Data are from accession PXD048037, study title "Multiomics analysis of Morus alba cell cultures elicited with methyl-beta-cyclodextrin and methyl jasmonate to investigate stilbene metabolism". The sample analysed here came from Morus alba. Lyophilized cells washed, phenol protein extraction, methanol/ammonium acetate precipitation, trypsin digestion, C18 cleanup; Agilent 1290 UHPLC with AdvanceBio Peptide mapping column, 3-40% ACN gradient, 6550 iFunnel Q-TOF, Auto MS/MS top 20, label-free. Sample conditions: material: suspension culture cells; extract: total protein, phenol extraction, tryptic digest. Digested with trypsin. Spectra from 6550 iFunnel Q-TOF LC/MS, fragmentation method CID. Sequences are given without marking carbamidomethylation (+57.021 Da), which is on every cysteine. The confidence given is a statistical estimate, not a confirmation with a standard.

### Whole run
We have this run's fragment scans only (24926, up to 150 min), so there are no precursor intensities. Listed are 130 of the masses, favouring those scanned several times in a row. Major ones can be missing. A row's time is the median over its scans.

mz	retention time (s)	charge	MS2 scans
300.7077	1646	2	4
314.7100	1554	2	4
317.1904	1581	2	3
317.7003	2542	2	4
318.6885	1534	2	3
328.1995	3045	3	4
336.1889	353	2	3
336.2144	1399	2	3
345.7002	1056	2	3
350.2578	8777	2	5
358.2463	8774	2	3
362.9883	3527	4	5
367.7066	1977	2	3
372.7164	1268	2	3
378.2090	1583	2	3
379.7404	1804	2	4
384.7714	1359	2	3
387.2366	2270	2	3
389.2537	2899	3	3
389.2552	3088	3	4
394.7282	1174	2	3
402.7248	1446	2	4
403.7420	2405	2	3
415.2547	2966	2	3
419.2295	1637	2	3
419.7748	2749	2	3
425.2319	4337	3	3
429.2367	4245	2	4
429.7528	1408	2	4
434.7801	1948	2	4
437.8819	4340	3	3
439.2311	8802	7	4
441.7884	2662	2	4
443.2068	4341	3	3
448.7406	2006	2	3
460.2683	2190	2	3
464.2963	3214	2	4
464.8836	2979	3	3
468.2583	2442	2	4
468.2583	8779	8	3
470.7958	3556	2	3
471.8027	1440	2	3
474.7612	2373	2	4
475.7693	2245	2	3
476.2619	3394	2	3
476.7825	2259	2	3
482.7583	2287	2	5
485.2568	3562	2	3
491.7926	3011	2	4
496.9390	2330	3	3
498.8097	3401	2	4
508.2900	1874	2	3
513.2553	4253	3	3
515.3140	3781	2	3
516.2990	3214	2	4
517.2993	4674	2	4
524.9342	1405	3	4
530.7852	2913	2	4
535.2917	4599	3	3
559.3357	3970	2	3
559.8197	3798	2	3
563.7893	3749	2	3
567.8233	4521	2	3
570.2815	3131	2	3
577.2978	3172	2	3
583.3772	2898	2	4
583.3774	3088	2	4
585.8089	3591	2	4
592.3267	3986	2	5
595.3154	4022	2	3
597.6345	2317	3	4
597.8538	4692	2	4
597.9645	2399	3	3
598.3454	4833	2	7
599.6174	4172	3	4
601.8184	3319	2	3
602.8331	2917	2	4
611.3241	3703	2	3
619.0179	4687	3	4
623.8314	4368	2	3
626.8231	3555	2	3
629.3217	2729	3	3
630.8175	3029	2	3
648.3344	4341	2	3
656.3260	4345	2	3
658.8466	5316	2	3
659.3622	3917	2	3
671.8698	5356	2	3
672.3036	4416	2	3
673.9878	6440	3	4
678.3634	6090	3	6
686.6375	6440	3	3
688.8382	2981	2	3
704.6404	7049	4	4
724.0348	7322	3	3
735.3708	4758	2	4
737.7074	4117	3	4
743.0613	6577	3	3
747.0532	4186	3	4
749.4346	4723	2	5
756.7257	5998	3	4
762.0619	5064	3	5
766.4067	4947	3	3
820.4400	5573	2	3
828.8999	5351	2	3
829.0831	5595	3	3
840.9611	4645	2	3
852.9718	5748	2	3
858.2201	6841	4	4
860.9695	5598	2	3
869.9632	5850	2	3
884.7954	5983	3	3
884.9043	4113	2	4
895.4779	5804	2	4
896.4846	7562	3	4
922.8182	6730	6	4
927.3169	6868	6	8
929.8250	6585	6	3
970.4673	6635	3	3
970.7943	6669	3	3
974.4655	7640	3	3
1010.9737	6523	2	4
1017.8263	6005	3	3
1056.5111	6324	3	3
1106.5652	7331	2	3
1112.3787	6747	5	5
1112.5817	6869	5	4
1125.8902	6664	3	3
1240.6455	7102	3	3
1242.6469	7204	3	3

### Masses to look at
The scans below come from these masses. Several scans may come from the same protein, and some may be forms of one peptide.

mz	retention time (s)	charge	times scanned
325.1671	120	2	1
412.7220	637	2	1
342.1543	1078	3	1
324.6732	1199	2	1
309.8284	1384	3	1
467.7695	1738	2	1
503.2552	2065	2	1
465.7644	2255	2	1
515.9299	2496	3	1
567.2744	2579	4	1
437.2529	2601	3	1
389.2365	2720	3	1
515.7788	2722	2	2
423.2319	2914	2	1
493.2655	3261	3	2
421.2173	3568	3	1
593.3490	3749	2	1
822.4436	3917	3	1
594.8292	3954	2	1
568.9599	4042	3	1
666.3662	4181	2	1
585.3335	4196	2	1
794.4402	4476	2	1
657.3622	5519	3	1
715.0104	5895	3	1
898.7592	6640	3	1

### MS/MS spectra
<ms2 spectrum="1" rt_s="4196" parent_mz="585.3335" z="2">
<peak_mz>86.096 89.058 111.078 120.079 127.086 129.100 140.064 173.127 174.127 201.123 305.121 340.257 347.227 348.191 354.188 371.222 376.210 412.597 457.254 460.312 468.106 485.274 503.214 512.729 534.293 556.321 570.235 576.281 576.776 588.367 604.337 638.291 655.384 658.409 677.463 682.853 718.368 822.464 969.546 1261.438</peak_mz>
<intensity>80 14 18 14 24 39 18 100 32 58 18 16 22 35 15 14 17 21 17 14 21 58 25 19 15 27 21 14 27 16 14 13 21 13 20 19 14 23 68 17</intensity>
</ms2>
Matched peaks:
immonium L/I	86.096
immonium F	120.079
a2	173.127
b2	201.123
y3	347.227
b3	348.191
y4	460.312
y8 2+	485.274
y5	588.367
y7	822.464
y8	969.546
Best candidate: TVFAYQISLK (99%)

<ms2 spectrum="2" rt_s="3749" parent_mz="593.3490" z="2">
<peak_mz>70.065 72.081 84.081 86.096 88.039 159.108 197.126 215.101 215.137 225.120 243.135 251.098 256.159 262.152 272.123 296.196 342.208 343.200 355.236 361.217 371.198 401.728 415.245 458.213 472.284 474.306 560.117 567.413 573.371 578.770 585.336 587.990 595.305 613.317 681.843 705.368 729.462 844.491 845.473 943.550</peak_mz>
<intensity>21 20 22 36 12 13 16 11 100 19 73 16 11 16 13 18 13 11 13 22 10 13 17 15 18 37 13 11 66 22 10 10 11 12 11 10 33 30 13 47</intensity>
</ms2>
Matched peaks:
immonium V	72.081
immonium L/I	86.096
immonium D	88.039
a2	215.137
b2-H2O	225.120
b2	243.135
y2	262.152
internal VDG	272.123
b3	342.208
y3	361.217
y9 2+	472.284
y4	474.306
y5	573.371
b6-H2O	595.305
b6	613.317
y7	729.462
y8	844.491
y9	943.550
Best candidate: ELVDGVVLVSR (99%)

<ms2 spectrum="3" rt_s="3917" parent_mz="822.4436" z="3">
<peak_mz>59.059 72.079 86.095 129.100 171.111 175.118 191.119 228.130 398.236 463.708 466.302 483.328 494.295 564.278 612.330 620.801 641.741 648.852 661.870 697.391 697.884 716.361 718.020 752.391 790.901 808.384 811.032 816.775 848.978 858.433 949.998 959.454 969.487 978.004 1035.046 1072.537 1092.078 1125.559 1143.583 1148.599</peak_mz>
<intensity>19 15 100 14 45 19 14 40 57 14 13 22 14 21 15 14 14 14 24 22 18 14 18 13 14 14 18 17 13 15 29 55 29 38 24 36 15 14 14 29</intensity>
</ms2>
Matched peaks:
immonium V	72.079
immonium L/I	86.095
y1	175.118
b12 2+	661.870
b13 2+	697.391
precursor-NH3 3+	816.775
y10	959.454
y11	1072.537
y12-H2O	1125.559
y12	1143.583
Best candidate: VLLPK[Carbamyl]EVDSARAALDSGSAGVPNR (15%); or [Carbamyl]-VLLPKEVDSARAALDSGSAGVPNR (15%)
Positional isomers that this scan does not fully resolve.

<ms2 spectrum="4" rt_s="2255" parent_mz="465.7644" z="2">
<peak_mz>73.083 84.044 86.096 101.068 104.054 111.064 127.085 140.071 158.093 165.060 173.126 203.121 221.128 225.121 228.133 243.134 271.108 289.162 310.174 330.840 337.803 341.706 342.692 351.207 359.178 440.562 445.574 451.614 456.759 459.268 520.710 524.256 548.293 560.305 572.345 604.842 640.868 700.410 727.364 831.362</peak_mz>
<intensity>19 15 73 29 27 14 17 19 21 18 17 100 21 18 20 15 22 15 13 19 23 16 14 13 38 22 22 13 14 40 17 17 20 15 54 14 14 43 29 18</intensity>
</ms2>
Matched peaks:
immonium Q-NH3	84.044
immonium L/I	86.096
immonium M	104.054
y1-NH3	158.093
a2	203.121
internal VQ	228.133
y2	289.162
b3	359.178
precursor-H2O 2+	456.759
y4	459.268
y6	700.410
Best candidate: MVQIAVNR (98%)

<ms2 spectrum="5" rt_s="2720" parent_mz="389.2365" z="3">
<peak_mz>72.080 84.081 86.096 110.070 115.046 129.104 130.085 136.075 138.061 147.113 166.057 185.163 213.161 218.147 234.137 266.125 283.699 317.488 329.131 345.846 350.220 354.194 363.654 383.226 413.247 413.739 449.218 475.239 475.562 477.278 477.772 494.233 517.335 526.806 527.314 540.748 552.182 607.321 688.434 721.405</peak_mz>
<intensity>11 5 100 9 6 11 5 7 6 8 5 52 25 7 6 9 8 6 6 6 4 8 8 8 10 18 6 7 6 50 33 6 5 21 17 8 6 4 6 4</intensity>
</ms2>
Matched peaks:
immonium V	72.080
immonium K-NH3	84.081
immonium L/I	86.096
immonium H	110.070
y1-H2O	129.104
y1-NH3	130.085
y1	147.113
a2	185.163
b2	213.161
internal GAH	266.125
precursor-H2O 3+	383.226
y7 2+	413.247
y9 2+	477.278
y10 2+	526.806
y6	688.434
Best candidate: LVGAHVELISK (75%)

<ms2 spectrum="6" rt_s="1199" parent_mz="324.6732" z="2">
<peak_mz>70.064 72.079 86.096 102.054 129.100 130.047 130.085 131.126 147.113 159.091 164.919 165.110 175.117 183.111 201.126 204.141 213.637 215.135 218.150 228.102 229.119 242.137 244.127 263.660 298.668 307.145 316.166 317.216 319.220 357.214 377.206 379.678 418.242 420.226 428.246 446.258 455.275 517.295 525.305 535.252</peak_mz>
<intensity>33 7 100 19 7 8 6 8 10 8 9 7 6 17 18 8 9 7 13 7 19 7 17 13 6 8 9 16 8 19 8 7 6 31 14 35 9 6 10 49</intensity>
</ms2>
Matched peaks: -
Best candidate: none found
Some peaks fit a peptide that may have been co-isolated: DKIPAEVAK [z=3] - y1 147.113, y2 218.150, b2 244.127, y3 317.216, b3 357.214, y4 446.258, y5 517.295, b5 525.305

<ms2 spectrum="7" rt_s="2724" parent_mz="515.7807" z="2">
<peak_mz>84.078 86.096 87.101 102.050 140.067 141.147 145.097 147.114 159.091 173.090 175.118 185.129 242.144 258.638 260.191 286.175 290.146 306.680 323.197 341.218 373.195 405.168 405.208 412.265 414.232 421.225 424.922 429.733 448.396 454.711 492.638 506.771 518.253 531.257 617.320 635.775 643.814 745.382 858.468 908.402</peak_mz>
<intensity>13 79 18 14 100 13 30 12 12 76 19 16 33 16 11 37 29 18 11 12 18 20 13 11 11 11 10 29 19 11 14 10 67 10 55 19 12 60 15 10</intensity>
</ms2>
Matched peaks:
immonium L/I	86.096
a2	145.097
b2	173.090
y1	175.118
internal AL	185.129
b3	286.175
y2	290.146
internal LQV	341.218
y6 2+	373.195
y3	405.168
b4	414.232
y7-NH3 2+	421.225
y7 2+	429.733
precursor-H2O 2+	506.771
y4	518.253
y5	617.320
y6	745.382
y7	858.468
Best candidate: TALQVLDDR (99%)

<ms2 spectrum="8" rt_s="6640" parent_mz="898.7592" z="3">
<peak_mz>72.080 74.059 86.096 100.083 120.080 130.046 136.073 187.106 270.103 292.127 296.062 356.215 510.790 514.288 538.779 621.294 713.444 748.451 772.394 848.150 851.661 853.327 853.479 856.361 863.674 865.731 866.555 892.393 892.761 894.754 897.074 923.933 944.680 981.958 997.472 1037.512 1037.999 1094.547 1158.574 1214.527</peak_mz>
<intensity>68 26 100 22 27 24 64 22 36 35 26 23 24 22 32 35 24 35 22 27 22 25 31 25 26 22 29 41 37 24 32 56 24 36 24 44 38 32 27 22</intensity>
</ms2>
Matched peaks: -
Best candidate: not identified

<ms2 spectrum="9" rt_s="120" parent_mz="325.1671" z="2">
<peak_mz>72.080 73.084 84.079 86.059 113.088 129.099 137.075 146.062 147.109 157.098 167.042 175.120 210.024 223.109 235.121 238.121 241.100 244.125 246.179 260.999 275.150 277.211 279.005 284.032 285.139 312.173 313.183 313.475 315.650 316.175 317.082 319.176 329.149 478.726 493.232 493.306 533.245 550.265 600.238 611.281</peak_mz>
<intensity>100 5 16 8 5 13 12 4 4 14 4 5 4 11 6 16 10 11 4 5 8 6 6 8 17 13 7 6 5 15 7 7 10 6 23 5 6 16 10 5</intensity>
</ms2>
Matched peaks:
immonium V	72.080
immonium V 13C	73.084
b2	157.098
y1	175.120
y5-H2O 2+	238.121
b3	244.125
y3	319.176
y5	493.232
y6-NH3	533.245
y6	550.265
Best candidate: VGSSSGR (95%)

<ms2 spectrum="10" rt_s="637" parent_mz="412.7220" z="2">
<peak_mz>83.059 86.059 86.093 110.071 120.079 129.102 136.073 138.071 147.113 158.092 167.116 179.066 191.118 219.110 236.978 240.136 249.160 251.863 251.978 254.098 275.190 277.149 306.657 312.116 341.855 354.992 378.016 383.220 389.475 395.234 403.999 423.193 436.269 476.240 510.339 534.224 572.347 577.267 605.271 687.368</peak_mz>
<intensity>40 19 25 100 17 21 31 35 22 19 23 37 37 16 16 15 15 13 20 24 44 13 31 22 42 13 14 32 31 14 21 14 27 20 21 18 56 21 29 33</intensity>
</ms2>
Matched peaks:
immonium H	110.071
y1-NH3	158.092
b4	423.193
b5-NH3	534.224
y5	572.347
y6	687.368
Best candidate: HDGIQVR (90%)

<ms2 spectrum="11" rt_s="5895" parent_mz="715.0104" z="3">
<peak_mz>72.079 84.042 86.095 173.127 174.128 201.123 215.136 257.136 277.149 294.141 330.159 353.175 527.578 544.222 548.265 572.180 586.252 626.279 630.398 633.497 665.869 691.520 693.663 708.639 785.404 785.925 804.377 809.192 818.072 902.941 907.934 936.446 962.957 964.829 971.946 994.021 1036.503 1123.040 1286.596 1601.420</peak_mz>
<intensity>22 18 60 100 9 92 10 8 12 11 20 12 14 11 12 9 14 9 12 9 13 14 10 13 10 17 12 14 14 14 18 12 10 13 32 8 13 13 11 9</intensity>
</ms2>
Matched peaks:
immonium L/I	86.095
a2	173.127
b2	201.123
internal TI	215.136
y2-NH3	277.149
b3	330.159
y13 2+	785.404
y6-H2O	804.377
y16-H2O 2+	962.957
y16 2+	971.946
y8	1036.503
y10	1286.596
Best candidate: SLEDEGLIYSTIDEFHFK (60%)

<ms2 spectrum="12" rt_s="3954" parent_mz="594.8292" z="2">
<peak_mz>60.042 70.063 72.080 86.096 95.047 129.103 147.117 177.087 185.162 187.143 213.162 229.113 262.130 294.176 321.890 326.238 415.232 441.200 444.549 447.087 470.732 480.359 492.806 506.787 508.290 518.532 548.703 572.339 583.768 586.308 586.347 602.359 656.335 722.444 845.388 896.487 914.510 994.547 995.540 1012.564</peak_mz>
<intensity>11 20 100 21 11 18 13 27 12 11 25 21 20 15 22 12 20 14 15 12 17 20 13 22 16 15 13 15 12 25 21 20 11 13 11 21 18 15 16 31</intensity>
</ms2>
Matched peaks:
immonium V	72.080
immonium L/I	86.096
y2	177.087
a2	185.162
b2	213.162
b3	326.238
precursor-NH3 2+	586.308
y9-H2O	845.388
b9-NH3	896.487
b10-H2O	994.547
b10-NH3	995.540
b10	1012.564
Best candidate: VLLTLDGSNVAS (90%)

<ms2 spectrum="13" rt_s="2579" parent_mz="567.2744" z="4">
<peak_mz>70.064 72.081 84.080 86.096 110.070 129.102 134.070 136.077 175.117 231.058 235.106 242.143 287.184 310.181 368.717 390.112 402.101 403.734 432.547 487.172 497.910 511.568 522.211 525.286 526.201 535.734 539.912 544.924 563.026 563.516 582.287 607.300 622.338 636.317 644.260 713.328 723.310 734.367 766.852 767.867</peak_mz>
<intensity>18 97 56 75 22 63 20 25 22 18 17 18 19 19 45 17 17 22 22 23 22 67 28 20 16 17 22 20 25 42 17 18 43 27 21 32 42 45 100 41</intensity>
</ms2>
Matched peaks: -
Best candidate: no peptide assigned

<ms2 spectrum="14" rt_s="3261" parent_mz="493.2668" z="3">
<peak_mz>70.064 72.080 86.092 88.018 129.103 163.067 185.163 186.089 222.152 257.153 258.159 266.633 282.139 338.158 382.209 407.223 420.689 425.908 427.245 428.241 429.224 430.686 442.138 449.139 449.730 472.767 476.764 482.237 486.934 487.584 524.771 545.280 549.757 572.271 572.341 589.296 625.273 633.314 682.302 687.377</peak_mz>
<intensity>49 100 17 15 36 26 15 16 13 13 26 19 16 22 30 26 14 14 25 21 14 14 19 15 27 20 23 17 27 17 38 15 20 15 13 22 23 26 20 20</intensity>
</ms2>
Matched peaks:
immonium P	70.064
immonium V	72.080
y8 2+	476.764
b9 2+	482.237
precursor-NH3 3+	487.584
y5	572.341
y6	687.377
Best candidate: [Gln->pyro-Glu]-QFGPIKHDGIQVR (90%)

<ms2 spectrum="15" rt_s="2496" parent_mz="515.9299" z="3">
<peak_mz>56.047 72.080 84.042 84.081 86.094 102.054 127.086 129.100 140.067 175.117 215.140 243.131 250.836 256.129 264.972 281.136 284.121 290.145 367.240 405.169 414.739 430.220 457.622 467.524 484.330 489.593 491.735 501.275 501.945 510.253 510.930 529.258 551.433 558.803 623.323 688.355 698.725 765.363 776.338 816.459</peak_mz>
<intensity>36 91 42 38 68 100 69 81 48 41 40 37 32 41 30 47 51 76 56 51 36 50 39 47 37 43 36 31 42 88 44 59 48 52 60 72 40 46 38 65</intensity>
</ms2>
Matched peaks:
immonium V	72.080
immonium K-NH3	84.081
immonium L/I	86.094
immonium E	102.054
y1	175.117
b4-H2O 2+	256.129
b2-NH3	284.121
y2	290.145
y3	405.169
precursor-NH3 3+	510.253
b4	529.258
y9 2+	558.803
y10 2+	623.323
y6	776.338
Best candidate: K[Carbamyl]EEVKIEIEDDR (65%); or KEEVK[Carbamyl]IEIEDDR (15%)
Positional isomers that this scan does not fully resolve.

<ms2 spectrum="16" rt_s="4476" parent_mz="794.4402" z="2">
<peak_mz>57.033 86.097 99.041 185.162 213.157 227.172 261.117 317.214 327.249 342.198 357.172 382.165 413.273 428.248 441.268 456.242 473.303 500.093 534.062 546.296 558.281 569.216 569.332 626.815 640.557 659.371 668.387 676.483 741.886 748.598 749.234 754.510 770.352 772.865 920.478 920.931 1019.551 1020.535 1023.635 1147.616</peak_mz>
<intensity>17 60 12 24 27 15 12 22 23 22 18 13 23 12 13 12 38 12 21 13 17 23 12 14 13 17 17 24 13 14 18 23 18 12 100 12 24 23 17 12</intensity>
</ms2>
Matched peaks:
immonium L/I	86.097
a2	185.162
b2	213.157
internal IL	227.172
y3	317.214
internal ILD	342.198
internal LDQ	357.172
a4	413.273
b4	441.268
internal LDQV	456.242
y5	473.303
b5	569.332
y7	659.371
b6	668.387
y10	920.478
y11	1019.551
y12	1147.616
Best candidate: VILDQVGGFADGVAVK (90%)

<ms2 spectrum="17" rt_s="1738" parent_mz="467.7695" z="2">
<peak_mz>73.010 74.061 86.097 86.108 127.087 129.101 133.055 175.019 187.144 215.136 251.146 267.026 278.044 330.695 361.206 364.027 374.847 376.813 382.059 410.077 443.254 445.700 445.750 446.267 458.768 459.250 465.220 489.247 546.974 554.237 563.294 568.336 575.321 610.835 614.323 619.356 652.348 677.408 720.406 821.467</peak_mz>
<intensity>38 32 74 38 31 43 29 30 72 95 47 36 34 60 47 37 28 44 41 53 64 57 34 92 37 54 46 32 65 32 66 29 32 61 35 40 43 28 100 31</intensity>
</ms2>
Matched peaks:
immonium T	74.061
immonium L/I	86.097
y1-H2O	129.101
a2	187.144
b2	215.136
precursor-H2O 2+	458.768
y5	619.356
y6	720.406
y7	821.467
Best candidate: LTTAK[Carbamyl]VMK (15%); or LTTAKVMK[Carbamyl] (10%)
Positional isomers that this scan does not fully resolve.

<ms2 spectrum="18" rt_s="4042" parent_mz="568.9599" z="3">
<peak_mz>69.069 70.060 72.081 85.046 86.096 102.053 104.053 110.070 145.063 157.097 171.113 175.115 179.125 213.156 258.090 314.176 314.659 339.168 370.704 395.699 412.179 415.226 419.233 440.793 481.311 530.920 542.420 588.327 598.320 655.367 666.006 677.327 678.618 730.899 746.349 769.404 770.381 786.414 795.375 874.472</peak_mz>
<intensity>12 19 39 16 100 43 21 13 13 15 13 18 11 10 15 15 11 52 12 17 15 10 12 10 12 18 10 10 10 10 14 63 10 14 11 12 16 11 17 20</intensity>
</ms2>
Matched peaks: -
Best candidate: unidentified

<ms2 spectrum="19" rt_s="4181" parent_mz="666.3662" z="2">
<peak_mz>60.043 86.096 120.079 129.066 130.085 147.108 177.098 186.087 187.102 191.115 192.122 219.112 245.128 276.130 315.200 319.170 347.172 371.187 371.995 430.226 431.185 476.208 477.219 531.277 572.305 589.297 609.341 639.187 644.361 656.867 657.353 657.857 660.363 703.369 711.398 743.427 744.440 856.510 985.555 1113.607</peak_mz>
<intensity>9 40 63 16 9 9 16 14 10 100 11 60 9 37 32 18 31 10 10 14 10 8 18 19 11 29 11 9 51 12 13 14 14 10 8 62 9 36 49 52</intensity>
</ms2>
Matched peaks:
immonium L/I	86.096
immonium F	120.079
internal GA	129.066
y1-NH3	130.085
a2	191.115
b2	219.112
b3	276.130
y3	315.200
b4	347.172
y4	430.226
b5	476.208
y5	531.277
b6	589.297
y6	644.361
precursor-H2O 2+	657.353
precursor-NH3 2+	657.857
y7	743.427
y8	856.510
y9	985.555
y11	1113.607
Best candidate: AFGAELVLTDPAK (99%)

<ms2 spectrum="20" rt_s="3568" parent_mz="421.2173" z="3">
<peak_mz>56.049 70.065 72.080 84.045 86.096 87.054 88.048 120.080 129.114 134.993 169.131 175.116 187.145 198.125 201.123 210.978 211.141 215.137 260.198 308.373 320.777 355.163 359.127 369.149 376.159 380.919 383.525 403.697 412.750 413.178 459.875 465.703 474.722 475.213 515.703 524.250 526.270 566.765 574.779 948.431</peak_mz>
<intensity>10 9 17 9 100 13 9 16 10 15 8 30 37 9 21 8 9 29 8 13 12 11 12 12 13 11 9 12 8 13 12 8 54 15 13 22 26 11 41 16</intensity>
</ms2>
Matched peaks:
immonium V	72.080
immonium L/I	86.096
immonium F	120.080
immonium R	129.114
y1	175.116
a2	187.145
internal TV	201.123
b2	215.137
y8 2+	474.722
y9 2+	524.250
y4	526.270
y10 2+	574.779
y8	948.431
Best candidate: ITVGSMFDVHR (99%)

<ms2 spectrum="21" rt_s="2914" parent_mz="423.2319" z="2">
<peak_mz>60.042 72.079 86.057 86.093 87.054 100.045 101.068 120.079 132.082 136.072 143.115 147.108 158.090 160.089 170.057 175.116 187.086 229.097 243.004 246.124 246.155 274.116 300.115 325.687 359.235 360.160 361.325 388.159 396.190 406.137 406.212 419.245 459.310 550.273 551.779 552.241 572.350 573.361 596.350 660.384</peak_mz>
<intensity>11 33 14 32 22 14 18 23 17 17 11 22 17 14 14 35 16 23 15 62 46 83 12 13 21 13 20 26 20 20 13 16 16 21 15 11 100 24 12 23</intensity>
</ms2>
Matched peaks:
immonium V	72.079
immonium L/I	86.093
immonium N	87.054
y1-NH3	158.090
y1	175.116
a2	246.124
y2	246.155
b2	274.116
y3	359.235
a3	360.160
b3	388.159
y5	572.350
Best candidate: SWNVLAR (90%)

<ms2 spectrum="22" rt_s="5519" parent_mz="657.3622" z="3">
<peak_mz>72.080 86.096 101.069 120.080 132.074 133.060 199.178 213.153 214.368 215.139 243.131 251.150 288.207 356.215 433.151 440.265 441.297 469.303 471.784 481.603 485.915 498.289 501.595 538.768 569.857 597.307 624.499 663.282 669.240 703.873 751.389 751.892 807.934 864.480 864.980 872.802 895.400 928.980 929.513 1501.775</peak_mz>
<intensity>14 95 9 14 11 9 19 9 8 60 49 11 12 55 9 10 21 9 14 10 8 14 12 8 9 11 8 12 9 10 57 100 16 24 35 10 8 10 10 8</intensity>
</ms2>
Matched peaks:
immonium L/I	86.096
immonium Q	101.069
a2	215.139
b2	243.131
b3	356.215
b4	469.303
y12 2+	751.389
y12 2+ 13C	751.892
y13 2+	807.934
y14 2+	864.480
y14 2+ 13C	864.980
y12	1501.775
Best candidate: IELIPLDLQDRPAWYK (60%)

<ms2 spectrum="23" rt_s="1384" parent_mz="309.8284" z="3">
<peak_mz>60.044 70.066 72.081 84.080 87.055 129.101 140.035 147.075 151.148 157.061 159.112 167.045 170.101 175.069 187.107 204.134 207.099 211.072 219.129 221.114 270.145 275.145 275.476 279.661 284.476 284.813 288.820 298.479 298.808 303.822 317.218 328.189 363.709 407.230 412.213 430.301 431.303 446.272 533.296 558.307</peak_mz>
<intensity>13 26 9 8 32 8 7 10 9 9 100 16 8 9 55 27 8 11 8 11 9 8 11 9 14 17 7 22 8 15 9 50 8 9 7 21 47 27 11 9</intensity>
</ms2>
Matched peaks:
immonium S	60.044
immonium P	70.066
immonium V	72.081
a1	87.055
y5 3+	219.129
y4 2+	279.661
y5 2+	328.189
y6 2+	363.709
y7 2+	407.230
y4	558.307
Best candidate: NSAPFHVR (90%)

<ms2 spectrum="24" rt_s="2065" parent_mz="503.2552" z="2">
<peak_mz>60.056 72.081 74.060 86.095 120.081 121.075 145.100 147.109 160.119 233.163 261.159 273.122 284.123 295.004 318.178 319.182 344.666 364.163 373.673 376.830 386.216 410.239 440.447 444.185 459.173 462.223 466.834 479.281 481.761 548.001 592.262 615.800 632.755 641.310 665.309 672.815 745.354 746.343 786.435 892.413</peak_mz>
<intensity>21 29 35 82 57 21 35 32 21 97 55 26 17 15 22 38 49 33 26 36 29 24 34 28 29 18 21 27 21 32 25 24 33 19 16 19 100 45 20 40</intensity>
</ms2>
Matched peaks:
immonium T	74.060
immonium L/I	86.095
immonium F	120.081
a2	233.163
b2	261.159
y2-NH3	273.122
internal GPE	284.123
b3	318.178
y6 2+	344.666
y4	462.223
y7	745.354
y8	892.413
Best candidate: LFGPETADR (98%)

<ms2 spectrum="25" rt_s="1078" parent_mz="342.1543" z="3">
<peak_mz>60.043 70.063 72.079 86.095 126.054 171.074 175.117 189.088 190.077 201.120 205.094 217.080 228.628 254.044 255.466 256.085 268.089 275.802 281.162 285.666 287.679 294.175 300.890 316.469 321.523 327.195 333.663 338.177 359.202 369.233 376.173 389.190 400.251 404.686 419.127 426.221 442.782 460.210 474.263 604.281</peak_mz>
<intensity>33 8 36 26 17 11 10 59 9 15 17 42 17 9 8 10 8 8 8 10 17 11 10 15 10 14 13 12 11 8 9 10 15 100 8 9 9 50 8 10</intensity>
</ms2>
Matched peaks:
a1	60.043
y1	175.117
a2	189.088
internal GF	205.094
b2	217.080
b3-H2O	256.085
y2	338.177
y5 2+	376.173
y6 2+	404.686
y7-H2O 2+	460.210
y4	604.281
Best candidate: SEGFEHYR (99%)

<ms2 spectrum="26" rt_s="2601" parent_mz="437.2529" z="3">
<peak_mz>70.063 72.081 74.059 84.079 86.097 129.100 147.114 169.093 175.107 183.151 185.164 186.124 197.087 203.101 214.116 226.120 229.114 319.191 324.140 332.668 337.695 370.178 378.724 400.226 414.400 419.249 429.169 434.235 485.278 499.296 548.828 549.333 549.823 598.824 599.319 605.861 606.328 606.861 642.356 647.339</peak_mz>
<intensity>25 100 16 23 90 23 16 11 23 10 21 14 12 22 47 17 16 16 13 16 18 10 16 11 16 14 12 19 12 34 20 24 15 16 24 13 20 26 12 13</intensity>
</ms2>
Matched peaks:
immonium P	70.063
immonium V	72.081
y1 2+	74.059
immonium K-NH3	84.079
immonium L/I	86.097
y1-H2O	129.100
y1	147.114
a2	186.124
b2-NH3	197.087
b2	214.116
y7-NH3 2+	434.235
y8 2+	499.296
y9 2+	548.828
y9 2+ 13C	549.333
y5	642.356
Best candidate: VNVLELQRPNK (75%)

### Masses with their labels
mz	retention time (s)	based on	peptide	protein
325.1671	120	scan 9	VGSSSGR	Peptidyl-prolyl cis-trans isomerase (W9QSX5)
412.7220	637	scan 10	HDGIQVR	Ras GTPase-activating protein-binding protein 1 (W9QNW9)
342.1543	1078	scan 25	SEGFEHYR	DNA sliding clamp PCNA (W9RPL7)
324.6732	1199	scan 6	unassigned	-
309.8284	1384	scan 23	NSAPFHVR	Ras GTPase-activating protein-binding protein 1 (W9QNW9)
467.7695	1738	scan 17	LTTAK[Carbamyl]VMK (only a guess)	VWFA domain-containing protein (W9R5A0), if the peptide is right
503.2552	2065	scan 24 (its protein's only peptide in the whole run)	LFGPETADR	Red chlorophyll catabolite reductase (W9QU20) (rests on one peptide)
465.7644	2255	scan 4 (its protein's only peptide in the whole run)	MVQIAVNR	Arginine biosynthesis bifunctional protein ArgJ, chloroplastic (W9QLY8) (rests on one peptide)
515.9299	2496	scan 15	K[Carbamyl]EEVKIEIEDDR (uncertain)	SHSP domain-containing protein (W9R7P7), if the peptide is right
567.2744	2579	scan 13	unassigned	-
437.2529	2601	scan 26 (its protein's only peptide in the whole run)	VNVLELQRPNK (uncertain)	Putative LRR receptor-like serine/threonine-protein kinase (W9RUF7), if the peptide is right (rests on one peptide)
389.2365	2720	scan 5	LVGAHVELISK (uncertain)	D-cysteine desulfhydrase (W9QZC4), if the peptide is right
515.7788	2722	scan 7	TALQVLDDR	VWFA domain-containing protein (W9R5A0)
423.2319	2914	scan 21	SWNVLAR	Uncharacterized protein (W9SGS5)
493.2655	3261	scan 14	[Gln->pyro-Glu]-QFGPIKHDGIQVR	Ras GTPase-activating protein-binding protein 1 (W9QNW9)
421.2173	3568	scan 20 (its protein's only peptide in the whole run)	ITVGSMFDVHR	Nuclear pore complex protein (W9RYG0) (rests on one peptide)
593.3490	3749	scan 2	ELVDGVVLVSR	Threonine dehydratase (W9RGL2)
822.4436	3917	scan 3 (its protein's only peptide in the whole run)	VLLPK[Carbamyl]EVDSARAALDSGSAGVPNR (only a guess)	PAL, if the peptide is right (rests on one peptide)
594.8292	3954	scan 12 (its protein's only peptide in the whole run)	VLLTLDGSNVAS	N-carbamoylputrescine amidase (W9QRK3) (rests on one peptide)
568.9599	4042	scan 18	unassigned	-
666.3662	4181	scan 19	AFGAELVLTDPAK	Cysteine synthase (W9QVD8)
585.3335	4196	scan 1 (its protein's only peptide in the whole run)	TVFAYQISLK	RNA-binding protein 39 (W9S5F8) (rests on one peptide)
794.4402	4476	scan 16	VILDQVGGFADGVAVK	Threonine dehydratase (W9RGL2)
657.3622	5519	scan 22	IELIPLDLQDRPAWYK (uncertain)	protein-serine/threonine phosphatase (W9S4N3), if the peptide is right
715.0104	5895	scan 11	SLEDEGLIYSTIDEFHFK (uncertain)	Replication factor A protein 2 (W9RJ75), if the peptide is right
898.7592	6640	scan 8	unassigned	-

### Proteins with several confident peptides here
- Scans 2 and 16: 2 peptides of Threonine dehydratase (L484_022629, W9RGL2, Morus notabilis). These scans cover residues 328-343 and 355-365 of its 610 residues.
- Scans 10, 14 and 23: 3 peptides of Ras GTPase-activating protein-binding protein 1 (L484_026432, W9QNW9, Morus notabilis). These scans cover residues 258-265 and 328-340 of its 490 residues.